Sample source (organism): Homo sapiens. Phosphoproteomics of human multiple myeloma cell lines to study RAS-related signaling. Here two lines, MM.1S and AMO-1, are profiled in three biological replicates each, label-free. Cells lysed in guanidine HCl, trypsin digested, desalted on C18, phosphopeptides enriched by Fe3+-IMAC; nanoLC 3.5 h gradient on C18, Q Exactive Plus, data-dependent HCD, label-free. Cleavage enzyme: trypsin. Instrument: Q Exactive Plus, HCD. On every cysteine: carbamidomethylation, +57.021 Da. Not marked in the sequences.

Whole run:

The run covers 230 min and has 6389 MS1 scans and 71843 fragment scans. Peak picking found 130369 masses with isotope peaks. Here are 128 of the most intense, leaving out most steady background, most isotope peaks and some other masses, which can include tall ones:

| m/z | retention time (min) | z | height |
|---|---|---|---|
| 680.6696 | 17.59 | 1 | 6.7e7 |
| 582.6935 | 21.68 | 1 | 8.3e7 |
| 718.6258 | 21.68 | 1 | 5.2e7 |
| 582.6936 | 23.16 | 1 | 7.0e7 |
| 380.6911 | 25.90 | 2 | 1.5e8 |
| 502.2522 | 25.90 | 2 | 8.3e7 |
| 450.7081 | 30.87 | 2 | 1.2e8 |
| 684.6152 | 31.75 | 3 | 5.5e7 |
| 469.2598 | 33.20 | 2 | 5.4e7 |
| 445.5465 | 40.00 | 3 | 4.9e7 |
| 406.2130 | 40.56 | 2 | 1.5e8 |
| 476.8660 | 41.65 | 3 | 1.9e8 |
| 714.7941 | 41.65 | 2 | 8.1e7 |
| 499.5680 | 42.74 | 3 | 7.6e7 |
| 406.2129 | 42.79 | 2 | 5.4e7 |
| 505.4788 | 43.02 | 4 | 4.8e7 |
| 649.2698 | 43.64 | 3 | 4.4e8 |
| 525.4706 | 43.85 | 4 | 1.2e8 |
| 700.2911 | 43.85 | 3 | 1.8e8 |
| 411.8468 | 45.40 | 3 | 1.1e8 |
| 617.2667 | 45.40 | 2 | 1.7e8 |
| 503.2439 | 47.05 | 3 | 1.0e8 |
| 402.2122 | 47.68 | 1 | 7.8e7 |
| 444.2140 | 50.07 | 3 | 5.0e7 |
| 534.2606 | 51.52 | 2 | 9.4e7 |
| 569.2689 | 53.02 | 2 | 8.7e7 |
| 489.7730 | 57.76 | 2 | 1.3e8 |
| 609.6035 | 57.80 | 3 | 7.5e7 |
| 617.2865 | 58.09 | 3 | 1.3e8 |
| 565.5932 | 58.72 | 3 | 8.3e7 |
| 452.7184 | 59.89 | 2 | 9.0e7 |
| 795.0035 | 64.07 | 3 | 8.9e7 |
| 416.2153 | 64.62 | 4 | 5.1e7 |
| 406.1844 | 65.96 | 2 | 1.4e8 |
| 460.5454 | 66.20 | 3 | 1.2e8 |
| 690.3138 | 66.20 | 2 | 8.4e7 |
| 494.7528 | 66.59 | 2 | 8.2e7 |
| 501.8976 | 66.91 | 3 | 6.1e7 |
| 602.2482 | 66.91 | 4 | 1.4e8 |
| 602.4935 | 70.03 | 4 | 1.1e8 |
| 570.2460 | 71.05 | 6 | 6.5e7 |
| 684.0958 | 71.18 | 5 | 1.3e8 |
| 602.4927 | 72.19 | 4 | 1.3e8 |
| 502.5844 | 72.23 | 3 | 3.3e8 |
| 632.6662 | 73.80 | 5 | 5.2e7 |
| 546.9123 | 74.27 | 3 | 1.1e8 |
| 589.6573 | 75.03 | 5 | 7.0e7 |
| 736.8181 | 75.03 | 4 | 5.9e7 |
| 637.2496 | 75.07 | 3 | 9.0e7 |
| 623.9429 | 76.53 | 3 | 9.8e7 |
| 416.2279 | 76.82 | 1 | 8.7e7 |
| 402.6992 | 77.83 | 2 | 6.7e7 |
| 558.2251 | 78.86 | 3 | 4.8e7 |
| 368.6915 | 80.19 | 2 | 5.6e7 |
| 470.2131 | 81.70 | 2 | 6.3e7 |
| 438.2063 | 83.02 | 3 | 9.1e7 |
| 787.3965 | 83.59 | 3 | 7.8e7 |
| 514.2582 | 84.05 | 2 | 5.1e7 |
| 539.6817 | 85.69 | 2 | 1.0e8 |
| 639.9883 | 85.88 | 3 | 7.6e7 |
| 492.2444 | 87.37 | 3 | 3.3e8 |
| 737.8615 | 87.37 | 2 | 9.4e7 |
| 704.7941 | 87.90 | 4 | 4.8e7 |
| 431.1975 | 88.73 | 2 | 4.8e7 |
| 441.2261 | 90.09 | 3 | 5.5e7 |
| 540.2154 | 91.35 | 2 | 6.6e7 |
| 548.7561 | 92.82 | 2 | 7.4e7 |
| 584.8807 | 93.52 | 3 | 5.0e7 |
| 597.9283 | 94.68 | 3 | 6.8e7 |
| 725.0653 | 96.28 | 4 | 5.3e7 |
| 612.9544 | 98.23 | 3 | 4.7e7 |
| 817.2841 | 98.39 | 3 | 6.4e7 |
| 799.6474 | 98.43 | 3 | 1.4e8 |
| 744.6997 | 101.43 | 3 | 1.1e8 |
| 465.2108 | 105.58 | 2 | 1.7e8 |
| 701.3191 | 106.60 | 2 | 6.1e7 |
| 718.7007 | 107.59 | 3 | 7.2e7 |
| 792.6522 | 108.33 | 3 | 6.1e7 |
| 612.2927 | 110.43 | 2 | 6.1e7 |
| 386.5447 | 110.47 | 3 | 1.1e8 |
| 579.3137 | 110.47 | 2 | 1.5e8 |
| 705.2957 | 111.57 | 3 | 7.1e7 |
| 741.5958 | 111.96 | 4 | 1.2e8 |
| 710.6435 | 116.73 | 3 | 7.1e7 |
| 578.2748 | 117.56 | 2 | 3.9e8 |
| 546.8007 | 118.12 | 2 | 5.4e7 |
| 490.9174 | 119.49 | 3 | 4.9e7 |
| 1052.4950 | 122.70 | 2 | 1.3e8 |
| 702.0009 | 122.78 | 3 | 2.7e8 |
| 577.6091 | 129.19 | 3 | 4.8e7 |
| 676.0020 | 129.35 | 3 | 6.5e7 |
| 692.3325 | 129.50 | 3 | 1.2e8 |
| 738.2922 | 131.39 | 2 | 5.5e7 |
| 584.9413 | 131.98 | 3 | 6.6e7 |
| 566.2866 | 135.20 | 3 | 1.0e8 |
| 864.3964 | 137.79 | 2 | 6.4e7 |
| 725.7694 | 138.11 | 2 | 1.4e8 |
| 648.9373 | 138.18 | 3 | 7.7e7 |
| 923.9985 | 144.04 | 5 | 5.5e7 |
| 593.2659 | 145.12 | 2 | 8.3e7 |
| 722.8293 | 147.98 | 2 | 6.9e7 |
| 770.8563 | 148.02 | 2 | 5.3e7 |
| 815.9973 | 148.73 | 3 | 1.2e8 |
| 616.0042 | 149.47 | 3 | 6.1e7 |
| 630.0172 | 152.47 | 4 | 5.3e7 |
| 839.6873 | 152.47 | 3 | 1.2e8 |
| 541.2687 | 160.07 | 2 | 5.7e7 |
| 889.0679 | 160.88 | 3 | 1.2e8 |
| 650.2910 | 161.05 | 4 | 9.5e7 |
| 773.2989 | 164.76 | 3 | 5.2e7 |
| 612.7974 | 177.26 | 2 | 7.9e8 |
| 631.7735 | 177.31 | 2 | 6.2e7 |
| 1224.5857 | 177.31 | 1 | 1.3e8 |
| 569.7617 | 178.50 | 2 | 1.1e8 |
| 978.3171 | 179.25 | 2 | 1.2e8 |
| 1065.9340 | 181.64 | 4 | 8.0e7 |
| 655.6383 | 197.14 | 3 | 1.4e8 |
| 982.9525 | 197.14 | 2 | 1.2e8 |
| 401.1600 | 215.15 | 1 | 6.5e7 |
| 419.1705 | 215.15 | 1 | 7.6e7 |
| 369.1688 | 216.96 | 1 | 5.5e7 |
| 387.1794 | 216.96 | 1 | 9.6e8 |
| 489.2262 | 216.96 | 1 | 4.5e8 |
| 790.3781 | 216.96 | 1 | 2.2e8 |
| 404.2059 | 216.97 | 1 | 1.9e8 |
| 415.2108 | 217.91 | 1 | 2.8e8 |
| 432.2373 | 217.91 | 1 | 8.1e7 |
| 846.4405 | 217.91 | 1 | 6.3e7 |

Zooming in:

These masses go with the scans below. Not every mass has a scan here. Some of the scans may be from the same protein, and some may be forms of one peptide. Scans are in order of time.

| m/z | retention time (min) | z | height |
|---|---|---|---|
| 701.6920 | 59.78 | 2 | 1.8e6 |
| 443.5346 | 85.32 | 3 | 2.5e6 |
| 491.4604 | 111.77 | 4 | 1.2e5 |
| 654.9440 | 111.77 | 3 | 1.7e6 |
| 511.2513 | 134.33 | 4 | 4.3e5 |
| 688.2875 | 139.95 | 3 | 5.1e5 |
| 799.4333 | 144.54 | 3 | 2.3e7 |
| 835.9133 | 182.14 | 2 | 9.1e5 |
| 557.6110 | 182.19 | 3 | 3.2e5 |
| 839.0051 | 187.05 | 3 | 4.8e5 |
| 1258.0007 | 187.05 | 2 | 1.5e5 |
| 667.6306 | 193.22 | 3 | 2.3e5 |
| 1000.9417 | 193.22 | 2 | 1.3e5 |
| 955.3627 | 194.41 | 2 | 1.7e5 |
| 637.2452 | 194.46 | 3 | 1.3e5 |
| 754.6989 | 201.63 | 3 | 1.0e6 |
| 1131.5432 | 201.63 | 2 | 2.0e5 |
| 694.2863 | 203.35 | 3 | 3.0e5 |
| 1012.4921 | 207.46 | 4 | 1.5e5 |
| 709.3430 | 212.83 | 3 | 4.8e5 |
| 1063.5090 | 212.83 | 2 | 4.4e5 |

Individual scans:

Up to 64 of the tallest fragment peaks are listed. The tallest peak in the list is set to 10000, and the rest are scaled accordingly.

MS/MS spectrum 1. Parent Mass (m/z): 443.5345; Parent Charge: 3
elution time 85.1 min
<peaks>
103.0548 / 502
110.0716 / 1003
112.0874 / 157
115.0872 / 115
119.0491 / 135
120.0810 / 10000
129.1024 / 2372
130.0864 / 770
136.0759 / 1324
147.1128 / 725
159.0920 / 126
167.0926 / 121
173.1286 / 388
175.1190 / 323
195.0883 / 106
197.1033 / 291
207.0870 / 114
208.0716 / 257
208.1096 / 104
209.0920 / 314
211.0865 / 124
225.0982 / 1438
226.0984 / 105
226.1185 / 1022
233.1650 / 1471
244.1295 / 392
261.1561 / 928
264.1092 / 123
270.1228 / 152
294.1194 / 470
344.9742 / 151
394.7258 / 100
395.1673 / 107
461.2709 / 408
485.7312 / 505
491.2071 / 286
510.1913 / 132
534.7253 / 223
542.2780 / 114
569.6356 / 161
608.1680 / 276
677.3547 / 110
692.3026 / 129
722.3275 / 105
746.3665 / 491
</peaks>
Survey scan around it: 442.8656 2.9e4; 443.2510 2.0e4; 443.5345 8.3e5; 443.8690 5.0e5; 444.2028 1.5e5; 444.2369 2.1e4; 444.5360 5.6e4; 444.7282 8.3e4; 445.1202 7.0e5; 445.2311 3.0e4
Ions assigned:
147.1128 y1
461.2709 y4
677.3547 y6
491.2071 y8^2
261.1561 b2
534.7253 b9^2
129.1024 y1-H2O
130.0864 y1-NH3
244.1295 y2-NH3
746.3665 y7-H3PO4
542.2780 y10-H3PO4^2
485.7312 b9-H3PO4^2
233.1650 a2
197.1033 int SH-CO
207.0870 int SH-H2O
225.0982 int SH
110.0716 Imm-H
120.0810 Imm-F
Leading candidate: FLSHS[+79.9663]TDSLNK - 0.80; or FLSHST[+79.9663]DSLNK - 0.15; or FLS[+79.9663]HSTDSLNK - 0.05
Same sequence; the site is what is uncertain.

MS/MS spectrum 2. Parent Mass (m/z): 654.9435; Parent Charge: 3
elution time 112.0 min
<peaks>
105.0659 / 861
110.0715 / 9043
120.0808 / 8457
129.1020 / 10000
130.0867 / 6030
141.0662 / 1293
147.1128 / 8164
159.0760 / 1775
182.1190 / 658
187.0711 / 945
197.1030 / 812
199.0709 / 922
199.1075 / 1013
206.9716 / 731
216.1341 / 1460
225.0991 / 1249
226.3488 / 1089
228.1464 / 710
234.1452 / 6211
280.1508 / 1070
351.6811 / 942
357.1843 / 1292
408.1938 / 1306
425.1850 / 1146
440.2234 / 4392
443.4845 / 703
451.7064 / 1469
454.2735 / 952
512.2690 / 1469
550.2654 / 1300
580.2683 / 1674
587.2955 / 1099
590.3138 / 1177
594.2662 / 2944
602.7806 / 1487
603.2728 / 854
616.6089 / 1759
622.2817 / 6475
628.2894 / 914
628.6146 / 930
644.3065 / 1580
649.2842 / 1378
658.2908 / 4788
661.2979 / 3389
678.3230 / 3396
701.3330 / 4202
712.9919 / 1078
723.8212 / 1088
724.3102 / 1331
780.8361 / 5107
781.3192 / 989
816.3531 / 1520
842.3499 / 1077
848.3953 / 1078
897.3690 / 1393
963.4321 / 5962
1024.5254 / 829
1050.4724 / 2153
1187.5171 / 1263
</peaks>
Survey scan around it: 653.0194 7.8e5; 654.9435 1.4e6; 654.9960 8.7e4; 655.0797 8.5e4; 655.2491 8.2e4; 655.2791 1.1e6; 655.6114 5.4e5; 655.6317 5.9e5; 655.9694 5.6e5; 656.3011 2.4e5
Ions assigned:
147.1128 y1
234.1452 y2
550.2654 y5
678.3230 y6
408.1938 y7^2
451.7064 y8^2
228.1464 b2
357.1843 b3
129.1020 y1-H2O
130.0867 y1-NH3
216.1341 y2-H2O
661.2979 y6-NH3
440.2234 b4-H3PO4
587.2955 b5-H3PO4
644.3065 b6-H3PO4
701.3330 b7-H3PO4
848.3953 b8-H3PO4
963.4321 b9-H3PO4
1050.4724 b10-H3PO4
1187.5171 b11-H3PO4
594.2662 b11-H3PO4^2
658.2908 b12-H3PO4^2
723.8212 b13-H3PO4^2
780.8361 b14-H3PO4^2
816.3531 b15-H3PO4^2
622.2817 prec-H3PO4^3
141.0662 int AS-H2O
159.0760 int AS
197.1030 int SH-CO
225.0991 int SH
110.0715 Imm-H
120.0808 Imm-F
Leading candidate: RAET[+79.9663]FGGFDSHQMNASK - 0.99

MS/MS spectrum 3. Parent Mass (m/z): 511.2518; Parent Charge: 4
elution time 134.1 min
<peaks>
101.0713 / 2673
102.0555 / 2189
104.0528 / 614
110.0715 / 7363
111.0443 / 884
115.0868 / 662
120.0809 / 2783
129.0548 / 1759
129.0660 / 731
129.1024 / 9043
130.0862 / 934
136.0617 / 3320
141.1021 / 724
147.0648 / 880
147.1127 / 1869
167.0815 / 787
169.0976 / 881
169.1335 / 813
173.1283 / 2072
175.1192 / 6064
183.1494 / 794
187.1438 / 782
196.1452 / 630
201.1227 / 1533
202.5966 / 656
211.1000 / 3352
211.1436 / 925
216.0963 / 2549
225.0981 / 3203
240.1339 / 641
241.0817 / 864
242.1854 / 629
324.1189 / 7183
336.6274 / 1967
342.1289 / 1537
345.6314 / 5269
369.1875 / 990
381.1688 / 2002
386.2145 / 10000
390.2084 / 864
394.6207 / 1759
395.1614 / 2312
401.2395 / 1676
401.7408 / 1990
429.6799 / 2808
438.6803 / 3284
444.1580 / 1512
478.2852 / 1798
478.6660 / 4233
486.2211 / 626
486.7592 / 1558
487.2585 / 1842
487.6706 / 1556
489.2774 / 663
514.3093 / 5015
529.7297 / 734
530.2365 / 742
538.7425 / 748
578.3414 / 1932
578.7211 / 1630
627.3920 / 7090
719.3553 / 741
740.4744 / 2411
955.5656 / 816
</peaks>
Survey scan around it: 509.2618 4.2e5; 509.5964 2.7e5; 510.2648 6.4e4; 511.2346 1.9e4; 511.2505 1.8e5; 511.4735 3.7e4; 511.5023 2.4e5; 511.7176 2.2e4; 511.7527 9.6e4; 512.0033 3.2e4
Ions assigned:
175.1192 y1
386.2145 y3
514.3093 y4
627.3920 y5
740.4744 y6
955.5656 y8
478.2852 y8^2
578.3414 y10^2
225.0981 b2
394.6207 b7^2
444.1580 b8^2
487.6706 b9^2
369.1875 y3-NH3
216.0963 b4-H2O^2
345.6314 b7-H3PO4^2
395.1614 b8-H3PO4^2
438.6803 b9-H3PO4^2
478.6660 b9-H2O^2
538.7425 b11-H3PO4^2
578.7211 b11-H2O^2
486.7592 prec-H3PO4^4
173.1283 int SL-CO
201.1227 int SL
242.1854 int LK
101.0713 Imm-Q
110.0715 Imm-H
Leading candidate: HSSHGS[+79.9663]DVSLSQILKPNR - 0.50; or HSS[+79.9663]HGSDVSLSQILKPNR - 0.45
Same sequence; the site is what is uncertain.

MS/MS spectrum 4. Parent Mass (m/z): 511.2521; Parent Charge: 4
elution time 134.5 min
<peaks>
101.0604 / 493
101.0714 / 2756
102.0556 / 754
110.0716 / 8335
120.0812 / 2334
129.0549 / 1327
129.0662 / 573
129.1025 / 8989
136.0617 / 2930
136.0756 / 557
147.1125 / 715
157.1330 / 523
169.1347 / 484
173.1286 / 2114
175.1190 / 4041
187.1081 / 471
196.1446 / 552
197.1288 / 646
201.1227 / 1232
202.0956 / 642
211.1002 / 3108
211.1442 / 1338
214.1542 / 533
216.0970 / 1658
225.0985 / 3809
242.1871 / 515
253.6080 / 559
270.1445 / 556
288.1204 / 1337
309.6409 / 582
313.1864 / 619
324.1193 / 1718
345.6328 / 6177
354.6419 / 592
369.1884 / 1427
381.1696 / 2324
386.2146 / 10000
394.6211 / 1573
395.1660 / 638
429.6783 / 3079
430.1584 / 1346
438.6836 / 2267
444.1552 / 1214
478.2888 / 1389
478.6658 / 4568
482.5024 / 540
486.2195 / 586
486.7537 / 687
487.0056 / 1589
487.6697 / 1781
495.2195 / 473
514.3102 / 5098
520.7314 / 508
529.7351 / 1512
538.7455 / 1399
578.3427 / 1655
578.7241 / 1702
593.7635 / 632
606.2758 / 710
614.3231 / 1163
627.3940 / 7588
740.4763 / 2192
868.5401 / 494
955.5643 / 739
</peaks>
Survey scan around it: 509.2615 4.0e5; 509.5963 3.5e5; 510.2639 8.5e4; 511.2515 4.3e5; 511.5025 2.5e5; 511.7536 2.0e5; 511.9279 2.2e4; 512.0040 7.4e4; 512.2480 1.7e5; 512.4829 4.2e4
Ions assigned:
175.1190 y1
386.2146 y3
514.3102 y4
627.3940 y5
740.4763 y6
868.5401 y7
955.5643 y8
478.2888 y8^2
578.3427 y10^2
225.0985 b2
253.6080 b5^2
394.6211 b7^2
444.1552 b8^2
487.6697 b9^2
369.1884 y3-NH3
288.1204 b6-H3PO4^2
345.6328 b7-H3PO4^2
395.1660 b8-H3PO4^2
438.6836 b9-H3PO4^2
478.6658 b9-H2O^2
495.2195 b10-H3PO4^2
538.7455 b11-H3PO4^2
578.7241 b11-H2O^2
486.7537 prec-H3PO4^4
173.1286 int SL-CO
187.1081 int VS
201.1227 int SL
216.0970 int SQ
242.1871 int LK
101.0714 Imm-Q
110.0716 Imm-H
Leading candidate: HSSHGS[+79.9663]DVSLSQILKPNR - 0.80; or HSS[+79.9663]HGSDVSLSQILKPNR - 0.15
Same sequence; the site is what is uncertain.

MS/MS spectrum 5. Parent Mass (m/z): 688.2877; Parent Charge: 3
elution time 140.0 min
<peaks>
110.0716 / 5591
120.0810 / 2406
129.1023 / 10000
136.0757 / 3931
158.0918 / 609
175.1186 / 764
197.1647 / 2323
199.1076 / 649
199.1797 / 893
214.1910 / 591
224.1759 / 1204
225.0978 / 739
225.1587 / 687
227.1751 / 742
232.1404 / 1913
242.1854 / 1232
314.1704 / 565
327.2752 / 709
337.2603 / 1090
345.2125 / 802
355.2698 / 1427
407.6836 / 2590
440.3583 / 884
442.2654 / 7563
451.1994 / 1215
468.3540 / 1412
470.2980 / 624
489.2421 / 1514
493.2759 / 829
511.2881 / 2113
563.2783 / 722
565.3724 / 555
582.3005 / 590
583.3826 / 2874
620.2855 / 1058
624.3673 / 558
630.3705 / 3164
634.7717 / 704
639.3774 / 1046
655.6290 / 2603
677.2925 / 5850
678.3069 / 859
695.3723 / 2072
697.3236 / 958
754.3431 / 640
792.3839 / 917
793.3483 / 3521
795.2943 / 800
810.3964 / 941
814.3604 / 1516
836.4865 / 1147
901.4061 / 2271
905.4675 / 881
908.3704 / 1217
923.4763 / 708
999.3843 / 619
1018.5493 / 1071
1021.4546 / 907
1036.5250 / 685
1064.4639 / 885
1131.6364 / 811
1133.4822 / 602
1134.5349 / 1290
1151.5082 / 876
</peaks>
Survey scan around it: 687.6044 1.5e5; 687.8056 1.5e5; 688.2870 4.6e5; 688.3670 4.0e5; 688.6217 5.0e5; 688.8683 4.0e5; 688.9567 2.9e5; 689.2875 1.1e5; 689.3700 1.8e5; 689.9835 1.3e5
Ions assigned:
175.1186 y1
232.1404 y2
489.2421 y5
620.2855 y6
677.2925 y7
814.3604 y8
407.6836 y8^2
901.4061 y9
451.1994 y9^2
1064.4639 y10
634.7717 y12^2
795.2943 b6
999.3843 b8
158.0918 y1-NH3
582.3005 b5-H3PO4
697.3236 b6-H3PO4
754.3431 b7-H3PO4
1151.5082 b10-H3PO4
655.6290 prec-H3PO4^3
110.0716 Imm-H
120.0810 Imm-F
136.0757 Imm-Y
Leading candidate: DRQS[+79.9663]LDGFYSHGMGAEGR - 0.99

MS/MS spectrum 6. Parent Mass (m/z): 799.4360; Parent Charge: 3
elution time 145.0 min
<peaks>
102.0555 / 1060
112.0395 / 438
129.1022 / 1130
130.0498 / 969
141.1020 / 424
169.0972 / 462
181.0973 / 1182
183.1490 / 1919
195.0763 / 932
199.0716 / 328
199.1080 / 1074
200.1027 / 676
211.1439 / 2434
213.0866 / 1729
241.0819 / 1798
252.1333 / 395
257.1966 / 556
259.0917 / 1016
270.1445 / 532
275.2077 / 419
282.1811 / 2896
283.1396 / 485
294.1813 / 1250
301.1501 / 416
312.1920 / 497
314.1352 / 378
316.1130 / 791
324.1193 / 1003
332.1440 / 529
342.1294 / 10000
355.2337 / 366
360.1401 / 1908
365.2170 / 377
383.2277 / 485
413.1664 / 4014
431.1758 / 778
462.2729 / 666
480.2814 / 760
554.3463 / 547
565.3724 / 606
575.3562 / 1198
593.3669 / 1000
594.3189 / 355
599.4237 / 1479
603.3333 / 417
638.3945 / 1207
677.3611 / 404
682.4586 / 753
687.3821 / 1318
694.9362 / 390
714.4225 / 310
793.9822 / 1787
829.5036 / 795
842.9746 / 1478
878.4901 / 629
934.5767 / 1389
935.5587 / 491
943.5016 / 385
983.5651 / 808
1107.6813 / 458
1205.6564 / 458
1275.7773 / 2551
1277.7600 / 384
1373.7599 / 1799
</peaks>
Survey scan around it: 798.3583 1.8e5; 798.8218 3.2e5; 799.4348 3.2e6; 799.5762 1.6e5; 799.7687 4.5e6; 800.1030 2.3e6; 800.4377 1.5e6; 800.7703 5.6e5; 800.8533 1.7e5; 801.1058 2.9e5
Ions assigned: none
Leading candidate: unknown

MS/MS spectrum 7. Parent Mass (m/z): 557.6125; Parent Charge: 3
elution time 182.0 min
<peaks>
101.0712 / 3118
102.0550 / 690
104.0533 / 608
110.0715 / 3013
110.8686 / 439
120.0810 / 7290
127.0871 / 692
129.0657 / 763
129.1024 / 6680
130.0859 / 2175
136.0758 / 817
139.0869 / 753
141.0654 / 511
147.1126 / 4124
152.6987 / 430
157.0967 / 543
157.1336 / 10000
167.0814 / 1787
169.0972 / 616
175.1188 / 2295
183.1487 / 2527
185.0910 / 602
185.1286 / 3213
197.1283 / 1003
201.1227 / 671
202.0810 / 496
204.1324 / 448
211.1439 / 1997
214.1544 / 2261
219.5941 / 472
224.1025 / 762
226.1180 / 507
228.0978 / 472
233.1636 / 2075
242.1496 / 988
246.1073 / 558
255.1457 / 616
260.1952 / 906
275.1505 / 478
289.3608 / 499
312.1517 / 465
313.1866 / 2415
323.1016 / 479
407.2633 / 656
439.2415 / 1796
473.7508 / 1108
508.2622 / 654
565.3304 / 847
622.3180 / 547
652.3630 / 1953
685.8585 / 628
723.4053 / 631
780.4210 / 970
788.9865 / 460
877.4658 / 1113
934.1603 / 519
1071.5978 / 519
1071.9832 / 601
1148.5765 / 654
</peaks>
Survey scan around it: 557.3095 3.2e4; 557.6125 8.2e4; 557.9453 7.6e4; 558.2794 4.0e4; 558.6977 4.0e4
Ions assigned:
147.1126 y1
260.1952 y2
407.2633 y3
204.1324 y3^2
565.3304 y5
652.3630 y6
723.4053 y7
780.4210 y8
877.4658 y9
439.2415 y9^2
185.1286 b2
313.1866 b3
129.1024 y1-H2O
130.0859 y1-NH3
473.7508 y10-H3PO4^2
157.1336 a2
129.0657 int GA
201.1227 int LS
202.0810 int SN
214.1544 int LQ-CO
226.1180 int PGA
228.0978 int ASS-H2O
242.1496 int LQ
246.1073 int ASS
101.0712 Imm-Q
120.0810 Imm-F
Leading candidate: ALQLSNS[+79.9663]PGASSAFLK - 0.95

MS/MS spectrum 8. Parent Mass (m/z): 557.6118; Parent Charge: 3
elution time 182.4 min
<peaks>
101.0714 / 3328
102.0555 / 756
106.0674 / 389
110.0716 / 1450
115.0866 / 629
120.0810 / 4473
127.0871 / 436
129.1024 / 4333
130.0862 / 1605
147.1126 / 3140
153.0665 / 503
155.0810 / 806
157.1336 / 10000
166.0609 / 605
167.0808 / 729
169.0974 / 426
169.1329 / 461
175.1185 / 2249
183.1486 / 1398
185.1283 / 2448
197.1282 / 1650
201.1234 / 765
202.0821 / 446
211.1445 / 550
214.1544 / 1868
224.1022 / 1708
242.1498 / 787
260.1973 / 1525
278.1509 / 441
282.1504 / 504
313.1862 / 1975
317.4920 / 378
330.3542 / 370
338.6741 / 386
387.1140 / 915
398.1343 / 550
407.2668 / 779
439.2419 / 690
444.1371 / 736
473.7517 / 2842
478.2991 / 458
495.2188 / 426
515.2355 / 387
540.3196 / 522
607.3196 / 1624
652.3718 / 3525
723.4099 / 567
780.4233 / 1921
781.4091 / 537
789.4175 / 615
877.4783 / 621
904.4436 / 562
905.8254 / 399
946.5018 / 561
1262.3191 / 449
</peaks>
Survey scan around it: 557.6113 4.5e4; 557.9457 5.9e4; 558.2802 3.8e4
The same precursor as scan 7 and at about the same time. Recurring here: scan 7's y1, y2, y3, y6, y7, y8, y9 and y9^2.
Ions assigned:
147.1126 y1
260.1973 y2
407.2668 y3
478.2991 y4
652.3718 y6
723.4099 y7
780.4233 y8
877.4783 y9
439.2419 y9^2
185.1283 b2
313.1862 b3
129.1024 y1-H2O
130.0862 y1-NH3
946.5018 y10-H3PO4
473.7517 y10-H3PO4^2
157.1336 a2
127.0871 int PG-CO
155.0810 int PG
201.1234 int LS
202.0821 int SN
214.1544 int LQ-CO
242.1498 int LQ
101.0714 Imm-Q
120.0810 Imm-F
Leading candidate: ALQLSNS[+79.9663]PGASSAFLK - 0.98

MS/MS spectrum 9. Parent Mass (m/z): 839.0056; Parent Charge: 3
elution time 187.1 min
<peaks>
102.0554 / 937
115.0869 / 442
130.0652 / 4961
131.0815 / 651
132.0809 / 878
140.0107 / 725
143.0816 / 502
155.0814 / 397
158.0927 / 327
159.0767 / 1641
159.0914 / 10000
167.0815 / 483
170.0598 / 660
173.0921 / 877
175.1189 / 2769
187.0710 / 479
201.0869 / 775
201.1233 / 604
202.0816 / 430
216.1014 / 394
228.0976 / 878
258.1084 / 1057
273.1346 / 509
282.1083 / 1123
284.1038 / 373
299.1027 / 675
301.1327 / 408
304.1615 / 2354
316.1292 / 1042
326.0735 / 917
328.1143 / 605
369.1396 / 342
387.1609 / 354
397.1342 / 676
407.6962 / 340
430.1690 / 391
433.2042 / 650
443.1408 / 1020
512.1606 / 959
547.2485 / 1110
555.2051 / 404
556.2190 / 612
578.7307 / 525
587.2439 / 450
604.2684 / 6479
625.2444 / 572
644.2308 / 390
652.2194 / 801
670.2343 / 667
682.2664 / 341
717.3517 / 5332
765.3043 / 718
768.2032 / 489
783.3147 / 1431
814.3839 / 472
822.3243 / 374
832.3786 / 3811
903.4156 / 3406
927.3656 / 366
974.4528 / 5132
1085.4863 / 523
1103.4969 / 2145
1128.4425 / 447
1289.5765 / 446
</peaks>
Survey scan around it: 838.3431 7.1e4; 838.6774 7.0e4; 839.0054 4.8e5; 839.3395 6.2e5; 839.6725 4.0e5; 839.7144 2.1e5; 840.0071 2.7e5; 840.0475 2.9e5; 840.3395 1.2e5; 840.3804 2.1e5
Ions assigned:
175.1189 y1
304.1615 y2
433.2042 y3
547.2485 y4
604.2684 y5
717.3517 y6
832.3786 y7
903.4156 y8
974.4528 y9
1103.4969 y10
1289.5765 y11
159.0767 b2
326.0735 b3
768.2032 b7
158.0927 y1-NH3
587.2439 y5-NH3
1085.4863 y10-H2O
228.0976 b3-H3PO4
555.2051 b6-H3PO4
670.2343 b7-H3PO4
783.3147 b8-H3PO4
927.3656 b10-H3PO4
1128.4425 b12-H3PO4
131.0815 a2
115.0869 int AA-CO
143.0816 int AA
173.0921 int EA-CO
187.0710 int AD
201.0869 int EA
202.0816 int SN
258.1084 int AAD
316.1292 int WE
328.1143 int PDD
430.1690 int NWE
443.1408 int PDDD
102.0554 Imm-E
159.0914 Imm-W
Leading candidate: SAS[+79.9663]PDDDLGSSNWEAADLGNEER - 0.98

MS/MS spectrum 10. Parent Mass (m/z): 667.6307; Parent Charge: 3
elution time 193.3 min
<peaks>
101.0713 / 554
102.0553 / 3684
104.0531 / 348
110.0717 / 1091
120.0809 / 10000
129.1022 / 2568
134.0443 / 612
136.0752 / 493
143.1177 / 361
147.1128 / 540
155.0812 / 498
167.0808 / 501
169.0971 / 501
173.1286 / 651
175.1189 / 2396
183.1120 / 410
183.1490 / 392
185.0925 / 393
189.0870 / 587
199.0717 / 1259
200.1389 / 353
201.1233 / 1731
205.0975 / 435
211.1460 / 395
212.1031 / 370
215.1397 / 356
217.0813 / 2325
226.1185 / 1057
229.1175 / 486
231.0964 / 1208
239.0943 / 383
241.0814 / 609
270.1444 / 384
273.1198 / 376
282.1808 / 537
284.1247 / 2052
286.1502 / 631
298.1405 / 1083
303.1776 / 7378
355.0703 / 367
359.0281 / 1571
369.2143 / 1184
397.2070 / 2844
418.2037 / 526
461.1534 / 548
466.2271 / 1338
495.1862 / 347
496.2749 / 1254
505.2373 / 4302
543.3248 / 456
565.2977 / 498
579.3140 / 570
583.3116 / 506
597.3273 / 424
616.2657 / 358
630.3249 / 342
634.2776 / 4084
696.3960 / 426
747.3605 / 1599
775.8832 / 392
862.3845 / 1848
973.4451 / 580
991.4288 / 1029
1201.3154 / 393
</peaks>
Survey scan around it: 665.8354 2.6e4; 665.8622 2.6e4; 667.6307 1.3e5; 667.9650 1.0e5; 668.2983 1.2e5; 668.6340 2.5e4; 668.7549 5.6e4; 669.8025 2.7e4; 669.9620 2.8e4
Ions assigned:
175.1189 y1
303.1776 y2
418.2037 y3
505.2373 y4
634.2776 y5
747.3605 y6
862.3845 y7
991.4288 y8
495.1862 b4
286.1502 y2-NH3
616.2657 y5-H2O
284.1247 b3-H3PO4
397.2070 b4-H3PO4
496.2749 b5-H3PO4
583.3116 b6-H3PO4
696.3960 b7-H3PO4
173.1286 int SL-CO
183.1120 int SL-H2O
189.0870 int SE-CO
199.0717 int SE-H2O
201.1233 int SL
217.0813 int SE
229.1175 int DL
461.1534 int SEED
101.0713 Imm-Q
102.0553 Imm-E
Leading candidate: VDS[+79.9663]LVSLSEEDLESDQR - 0.90

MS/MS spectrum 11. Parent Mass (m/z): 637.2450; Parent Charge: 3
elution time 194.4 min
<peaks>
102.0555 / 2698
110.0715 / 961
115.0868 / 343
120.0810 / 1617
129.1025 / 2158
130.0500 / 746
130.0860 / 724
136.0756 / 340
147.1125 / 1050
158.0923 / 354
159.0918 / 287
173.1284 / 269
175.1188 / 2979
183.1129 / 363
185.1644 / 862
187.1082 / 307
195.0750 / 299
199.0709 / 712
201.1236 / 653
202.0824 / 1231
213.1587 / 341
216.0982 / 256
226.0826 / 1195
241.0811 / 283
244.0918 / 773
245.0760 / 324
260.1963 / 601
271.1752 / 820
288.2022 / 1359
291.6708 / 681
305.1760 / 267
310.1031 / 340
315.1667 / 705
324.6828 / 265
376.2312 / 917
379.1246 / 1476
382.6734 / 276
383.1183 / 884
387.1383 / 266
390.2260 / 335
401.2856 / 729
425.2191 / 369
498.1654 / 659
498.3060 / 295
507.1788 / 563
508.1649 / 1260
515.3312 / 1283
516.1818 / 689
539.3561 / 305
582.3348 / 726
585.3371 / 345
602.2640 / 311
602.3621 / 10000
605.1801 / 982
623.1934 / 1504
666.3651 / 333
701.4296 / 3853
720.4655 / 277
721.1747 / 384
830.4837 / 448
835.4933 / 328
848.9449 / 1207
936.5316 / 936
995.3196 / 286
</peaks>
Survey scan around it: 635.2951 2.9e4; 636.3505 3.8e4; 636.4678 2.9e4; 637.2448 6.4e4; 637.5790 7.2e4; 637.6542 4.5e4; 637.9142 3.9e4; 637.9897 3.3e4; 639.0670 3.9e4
Ions assigned:
175.1188 y1
288.2022 y2
401.2856 y3
515.3312 y4
602.3621 y5
701.4296 y6
158.0923 y1-NH3
271.1752 y2-NH3
498.3060 y4-NH3
585.3371 y5-NH3
241.0811 b2-H2O
102.0555 a1
187.1082 int VS
202.0824 int SN
216.0982 int EN-CO
226.0826 int EN-H2O
244.0918 int EN
245.0760 int ED
315.1667 int SNI
Leading candidate: EES[+79.9663]S[+79.9663]EDENEVSNILR - 0.99

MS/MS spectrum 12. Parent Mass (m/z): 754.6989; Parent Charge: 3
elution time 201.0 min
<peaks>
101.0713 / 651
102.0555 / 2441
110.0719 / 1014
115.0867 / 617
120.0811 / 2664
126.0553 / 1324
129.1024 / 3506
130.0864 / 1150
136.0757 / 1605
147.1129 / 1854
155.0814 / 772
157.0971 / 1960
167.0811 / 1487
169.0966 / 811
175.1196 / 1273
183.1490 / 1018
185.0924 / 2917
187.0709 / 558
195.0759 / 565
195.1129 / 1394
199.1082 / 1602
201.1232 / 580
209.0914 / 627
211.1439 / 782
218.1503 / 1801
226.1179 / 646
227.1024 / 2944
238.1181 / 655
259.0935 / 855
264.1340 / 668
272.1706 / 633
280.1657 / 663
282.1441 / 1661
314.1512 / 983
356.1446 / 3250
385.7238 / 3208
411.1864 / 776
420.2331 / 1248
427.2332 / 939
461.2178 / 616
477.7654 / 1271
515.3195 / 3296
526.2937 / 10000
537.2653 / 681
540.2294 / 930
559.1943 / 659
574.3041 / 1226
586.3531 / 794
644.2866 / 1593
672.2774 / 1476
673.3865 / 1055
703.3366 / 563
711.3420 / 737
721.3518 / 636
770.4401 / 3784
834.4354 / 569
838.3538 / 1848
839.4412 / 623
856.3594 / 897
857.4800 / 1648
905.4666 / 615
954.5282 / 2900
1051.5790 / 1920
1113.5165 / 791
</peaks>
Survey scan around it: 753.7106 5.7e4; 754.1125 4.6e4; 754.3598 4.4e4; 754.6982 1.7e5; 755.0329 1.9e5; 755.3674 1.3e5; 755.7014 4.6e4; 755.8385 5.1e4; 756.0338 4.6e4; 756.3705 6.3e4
Ions assigned:
147.1129 y1
218.1503 y2
515.3195 y5
586.3531 y6
673.3865 y7
770.4401 y8
385.7238 y8^2
857.4800 y9
954.5282 y10
477.7654 y10^2
1051.5790 y11
526.2937 y11^2
211.1439 b2
672.2774 b5
856.3594 b7
129.1024 y1-H2O
130.0864 y1-NH3
201.1232 y2-NH3
420.2331 y9-H2O^2
280.1657 b3-H3PO4
427.2332 b4-H3PO4
574.3041 b5-H3PO4
838.3538 b7-H2O
1113.5165 b10-H3PO4
183.1490 a2
644.2866 a5
157.0971 int PS-CO
167.0811 int PS-H2O
169.0966 int AP
185.0924 int PS
195.1129 int PP
199.1082 int PE-CO
209.0914 int PE-H2O
227.1024 int PE
259.0935 int EE
264.1340 int PSP-H2O
282.1441 int PSP
356.1446 int PEE
411.1864 int PSPE
537.2653 int PPSPSA
540.2294 int PSPEE
559.1943 int PS[+79.9663]FF
102.0555 Imm-E
120.0811 Imm-F
Leading candidate: IPS[+79.9663]FFPSPEEPPSPSAPSIAK - 0.95

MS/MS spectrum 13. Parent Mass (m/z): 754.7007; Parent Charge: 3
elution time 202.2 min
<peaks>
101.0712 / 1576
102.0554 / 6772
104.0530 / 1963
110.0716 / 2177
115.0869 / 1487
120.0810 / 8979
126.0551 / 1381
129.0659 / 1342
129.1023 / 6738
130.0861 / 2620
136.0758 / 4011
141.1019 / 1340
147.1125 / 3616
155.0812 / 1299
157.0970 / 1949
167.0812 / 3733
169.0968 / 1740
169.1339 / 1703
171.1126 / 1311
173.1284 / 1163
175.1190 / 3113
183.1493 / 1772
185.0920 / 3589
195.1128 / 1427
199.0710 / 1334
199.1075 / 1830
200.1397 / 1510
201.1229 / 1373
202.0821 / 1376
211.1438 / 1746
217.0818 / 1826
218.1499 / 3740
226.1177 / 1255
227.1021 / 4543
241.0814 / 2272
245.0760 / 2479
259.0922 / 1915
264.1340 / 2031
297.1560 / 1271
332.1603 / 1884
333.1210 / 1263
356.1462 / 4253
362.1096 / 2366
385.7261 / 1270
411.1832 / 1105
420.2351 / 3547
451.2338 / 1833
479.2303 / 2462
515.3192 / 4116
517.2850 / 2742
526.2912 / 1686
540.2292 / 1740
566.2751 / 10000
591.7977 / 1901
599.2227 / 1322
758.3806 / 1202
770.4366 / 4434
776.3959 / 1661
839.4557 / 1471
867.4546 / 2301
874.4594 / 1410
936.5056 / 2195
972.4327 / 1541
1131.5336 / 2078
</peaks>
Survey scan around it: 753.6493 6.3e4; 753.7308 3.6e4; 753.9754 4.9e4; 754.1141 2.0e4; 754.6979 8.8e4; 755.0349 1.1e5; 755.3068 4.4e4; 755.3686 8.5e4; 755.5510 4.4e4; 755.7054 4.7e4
Same precursor as scan 12. A modification may sit on another residue here, which would move the fragments between the two sites. Recurring here: that scan's b2, y1, y2, y5, y8 and y8^2.
Ions assigned:
147.1125 y1
218.1499 y2
515.3192 y5
770.4366 y8
385.7261 y8^2
566.2751 y11^2
211.1438 b2
776.3959 b7
1131.5336 b10
129.1023 y1-H2O
130.0861 y1-NH3
200.1397 y2-H2O
201.1229 y2-NH3
839.4557 y9-H3PO4
420.2351 y9-H3PO4^2
936.5056 y10-H3PO4
517.2850 y11-H3PO4^2
758.3806 b7-H2O
183.1493 a2
332.1603 int PSF
356.1462 int PEE
362.1096 int PPS[+79.9663]
479.2303 int PSFF
540.2292 int PSPEE
102.0554 Imm-E
120.0810 Imm-F
Leading candidate: IPSFFPSPEEPPS[+79.9663]PSAPSIAK - 0.90

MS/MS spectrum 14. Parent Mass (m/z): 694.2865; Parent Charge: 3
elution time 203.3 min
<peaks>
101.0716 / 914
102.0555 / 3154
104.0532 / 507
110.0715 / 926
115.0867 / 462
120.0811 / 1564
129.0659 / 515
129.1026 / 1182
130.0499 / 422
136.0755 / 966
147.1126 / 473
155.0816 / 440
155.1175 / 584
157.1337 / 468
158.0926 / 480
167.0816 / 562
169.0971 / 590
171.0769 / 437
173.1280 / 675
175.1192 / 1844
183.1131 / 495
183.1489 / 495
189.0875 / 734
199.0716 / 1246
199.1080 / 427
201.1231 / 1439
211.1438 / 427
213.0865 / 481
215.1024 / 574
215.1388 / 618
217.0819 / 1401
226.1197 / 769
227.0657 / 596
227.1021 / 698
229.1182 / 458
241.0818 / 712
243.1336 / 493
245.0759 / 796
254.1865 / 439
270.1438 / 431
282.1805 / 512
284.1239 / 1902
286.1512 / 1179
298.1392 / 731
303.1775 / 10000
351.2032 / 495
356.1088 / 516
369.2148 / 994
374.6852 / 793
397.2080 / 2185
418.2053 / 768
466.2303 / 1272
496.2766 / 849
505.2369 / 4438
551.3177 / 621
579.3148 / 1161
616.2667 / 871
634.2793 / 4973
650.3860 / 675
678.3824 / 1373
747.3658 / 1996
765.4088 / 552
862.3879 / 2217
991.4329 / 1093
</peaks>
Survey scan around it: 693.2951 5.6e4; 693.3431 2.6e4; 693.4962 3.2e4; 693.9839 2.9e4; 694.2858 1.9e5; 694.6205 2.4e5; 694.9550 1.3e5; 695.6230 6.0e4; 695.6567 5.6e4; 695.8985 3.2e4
Against scan 10, the neutral mass is about 79.97 Da heavier. Recurring here: that scan's y1, y2, y3, y4, y5, y6, y7 and y8.
Ions assigned:
175.1192 y1
303.1775 y2
418.2053 y3
505.2369 y4
634.2793 y5
747.3658 y6
862.3879 y7
991.4329 y8
215.1024 b2
158.0926 y1-NH3
286.1512 y2-NH3
616.2667 y5-H2O
284.1239 b3-H3PO4
397.2080 b4-H3PO4
496.2766 b5-H3PO4
173.1280 int SL-CO
183.1131 int SL-H2O
189.0875 int ES-CO
199.0716 int ES-H2O
201.1231 int SL
215.1388 int LE-CO
217.0819 int ES
227.0657 int ED-H2O
229.1182 int DL
243.1336 int LE
245.0759 int ED
101.0716 Imm-Q
102.0555 Imm-E
Leading candidate: VDS[+79.9663]LVSLS[+79.9663]EEDLESDQR - 0.55; or VDS[+79.9663]LVS[+79.9663]LSEEDLESDQR - 0.40; or VDSLVS[+79.9663]LS[+79.9663]EEDLESDQR - 0.05
Same sequence; the site is what is uncertain.

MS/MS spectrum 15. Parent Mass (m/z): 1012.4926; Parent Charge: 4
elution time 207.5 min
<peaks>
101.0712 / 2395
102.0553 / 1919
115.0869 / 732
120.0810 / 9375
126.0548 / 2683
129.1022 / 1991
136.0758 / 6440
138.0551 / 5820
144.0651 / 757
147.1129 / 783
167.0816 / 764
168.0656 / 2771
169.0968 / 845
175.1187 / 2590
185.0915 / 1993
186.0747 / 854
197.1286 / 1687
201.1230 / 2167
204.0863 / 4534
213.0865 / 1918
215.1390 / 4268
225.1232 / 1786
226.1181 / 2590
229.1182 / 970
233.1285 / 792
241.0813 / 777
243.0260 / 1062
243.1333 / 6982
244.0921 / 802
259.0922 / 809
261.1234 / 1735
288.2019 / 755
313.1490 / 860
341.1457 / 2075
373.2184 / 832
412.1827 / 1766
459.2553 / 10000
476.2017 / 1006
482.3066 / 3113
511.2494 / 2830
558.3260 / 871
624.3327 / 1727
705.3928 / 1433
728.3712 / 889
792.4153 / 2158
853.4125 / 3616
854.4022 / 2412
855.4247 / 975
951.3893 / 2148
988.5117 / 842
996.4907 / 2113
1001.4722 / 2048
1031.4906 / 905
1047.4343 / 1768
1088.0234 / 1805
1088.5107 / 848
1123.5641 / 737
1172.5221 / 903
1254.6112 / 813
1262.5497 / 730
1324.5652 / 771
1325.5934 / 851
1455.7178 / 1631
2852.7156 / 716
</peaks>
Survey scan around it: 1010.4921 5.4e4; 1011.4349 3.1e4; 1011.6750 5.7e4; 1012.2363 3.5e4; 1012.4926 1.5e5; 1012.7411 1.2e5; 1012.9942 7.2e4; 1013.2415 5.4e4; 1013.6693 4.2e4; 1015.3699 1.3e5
Ions assigned:
147.1129 y1
459.2553 y4
558.3260 y5
705.3928 y6
792.4153 y7
996.4907 y19^2
1172.5221 y22^2
243.1333 b2
1254.6112 b12
129.1022 y1-H2O
1088.0234 y21-H3PO4^2
1123.5641 y22-H3PO4^2
225.1232 b2-H2O
102.0553 a1
215.1390 a2
313.1490 int PSQ
341.1457 int PDQ
412.1827 int PDQA
511.2494 int PDQAV
624.3327 int PDQAVI
101.0712 Imm-Q
120.0810 Imm-F
Leading candidate: ELVPDQAVISDSTFSLANS[+79.9663]PGSESVTKDDALSFVPSQK with an M+1 precursor - 0.85

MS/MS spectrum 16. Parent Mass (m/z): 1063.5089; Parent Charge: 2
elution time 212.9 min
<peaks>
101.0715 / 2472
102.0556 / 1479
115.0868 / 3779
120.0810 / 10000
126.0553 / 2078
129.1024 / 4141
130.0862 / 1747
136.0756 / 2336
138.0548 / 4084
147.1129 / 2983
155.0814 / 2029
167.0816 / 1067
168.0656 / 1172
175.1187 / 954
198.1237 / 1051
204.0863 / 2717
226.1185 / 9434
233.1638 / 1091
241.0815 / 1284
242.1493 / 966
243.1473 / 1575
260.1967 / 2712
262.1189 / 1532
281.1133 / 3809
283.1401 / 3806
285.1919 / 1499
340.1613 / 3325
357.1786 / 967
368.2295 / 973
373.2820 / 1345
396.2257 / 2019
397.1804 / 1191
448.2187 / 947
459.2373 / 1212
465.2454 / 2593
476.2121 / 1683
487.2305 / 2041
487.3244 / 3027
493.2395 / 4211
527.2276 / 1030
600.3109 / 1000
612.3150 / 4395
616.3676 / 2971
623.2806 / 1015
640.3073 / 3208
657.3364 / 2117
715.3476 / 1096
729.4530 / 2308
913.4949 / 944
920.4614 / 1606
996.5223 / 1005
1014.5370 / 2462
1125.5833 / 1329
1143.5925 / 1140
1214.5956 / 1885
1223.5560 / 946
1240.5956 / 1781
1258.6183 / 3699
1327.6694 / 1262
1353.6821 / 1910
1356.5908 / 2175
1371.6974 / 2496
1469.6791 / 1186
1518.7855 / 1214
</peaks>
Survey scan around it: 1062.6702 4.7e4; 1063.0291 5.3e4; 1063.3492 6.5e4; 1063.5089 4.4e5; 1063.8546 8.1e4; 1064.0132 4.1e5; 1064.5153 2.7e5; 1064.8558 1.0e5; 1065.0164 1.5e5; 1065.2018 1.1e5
Ions assigned:
147.1129 y1
260.1967 y2
373.2820 y3
487.3244 y4
616.3676 y5
729.4530 y6
1356.5908 y11
1469.6791 y12
396.2257 b4
657.3364 b6
129.1024 y1-H2O
130.0862 y1-NH3
913.4949 y8-H3PO4
1143.5925 y10-H3PO4
1223.5560 y10-H2O
1258.6183 y11-H3PO4
1371.6974 y12-H3PO4
493.2395 b5-NH3
640.3073 b6-NH3
368.2295 a4
283.1401 int GPQ
340.1613 int PQN
357.1786 int IEN
397.1804 int GPQN
487.2305 int PQNF
600.3109 int PQNFI
101.0715 Imm-Q
102.0556 Imm-E
120.0810 Imm-F
Leading candidate: LGPQNFIDETS[+79.9663]DIENLLK - 0.90; or LGPQNFIDET[+79.9663]SDIENLLK - 0.10
Same sequence; the site is what is uncertain.

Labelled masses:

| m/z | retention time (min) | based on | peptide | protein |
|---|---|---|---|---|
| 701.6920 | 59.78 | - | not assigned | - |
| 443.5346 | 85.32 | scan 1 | FLSHS[+79.9663]TDSLNK (site uncertain) | AKAP13 |
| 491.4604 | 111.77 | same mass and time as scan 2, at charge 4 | RAET[+79.9663]FGGFDSHQMNASK | AKAP13 |
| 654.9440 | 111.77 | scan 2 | RAET[+79.9663]FGGFDSHQMNASK | AKAP13 |
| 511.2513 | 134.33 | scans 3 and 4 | HSSHGS[+79.9663]DVSLSQILKPNR (site uncertain) | AKAP13 |
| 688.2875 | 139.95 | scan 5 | DRQS[+79.9663]LDGFYSHGMGAEGR | AKAP13 |
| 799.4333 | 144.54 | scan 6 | not assigned | - |
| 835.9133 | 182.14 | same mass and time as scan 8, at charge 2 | ALQLSNS[+79.9663]PGASSAFLK | AKAP13 |
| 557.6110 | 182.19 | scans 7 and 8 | ALQLSNS[+79.9663]PGASSAFLK | AKAP13 |
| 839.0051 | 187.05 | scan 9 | SAS[+79.9663]PDDDLGSSNWEAADLGNEER | SMAP |
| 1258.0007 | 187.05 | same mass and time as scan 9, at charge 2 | SAS[+79.9663]PDDDLGSSNWEAADLGNEER | SMAP |
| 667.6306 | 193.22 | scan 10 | VDS[+79.9663]LVSLSEEDLESDQR | AKAP13 |
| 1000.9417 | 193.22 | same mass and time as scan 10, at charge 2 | VDS[+79.9663]LVSLSEEDLESDQR | AKAP13 |
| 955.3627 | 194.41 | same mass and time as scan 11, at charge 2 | EES[+79.9663]S[+79.9663]EDENEVSNILR | OTUD4 |
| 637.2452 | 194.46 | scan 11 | EES[+79.9663]S[+79.9663]EDENEVSNILR | OTUD4 |
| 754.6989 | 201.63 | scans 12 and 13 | IPS[+79.9663]FFPSPEEPPSPSAPSIAK | AKAP13 |
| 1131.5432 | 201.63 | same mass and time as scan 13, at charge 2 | IPSFFPSPEEPPS[+79.9663]PSAPSIAK | AKAP13 |
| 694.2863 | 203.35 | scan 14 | VDS[+79.9663]LVSLS[+79.9663]EEDLESDQR (site uncertain) | AKAP13 |
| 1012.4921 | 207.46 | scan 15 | ELVPDQAVISDSTFSLANS[+79.9663]PGSESVTKDDALSFVPSQK with an M+1 precursor | AKAP13 |
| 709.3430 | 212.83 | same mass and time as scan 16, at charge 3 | LGPQNFIDETS[+79.9663]DIENLLK (site uncertain) | BMS1 |
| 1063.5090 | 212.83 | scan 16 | LGPQNFIDETS[+79.9663]DIENLLK (site uncertain) | BMS1 |

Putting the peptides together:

- Scans 1, 2, 3, 4, 5, 7, 8, 10, 12, 13, 14 and 15: 8 peptides of A-kinase anchor protein 13 (AKAP13, Q12802). These scans cover residues 772-809, 977-992, 1484-1501, 1504-1521, 1640-1656, 1925-1935, 2464-2480 and 2697-2717 of its 2813 residues.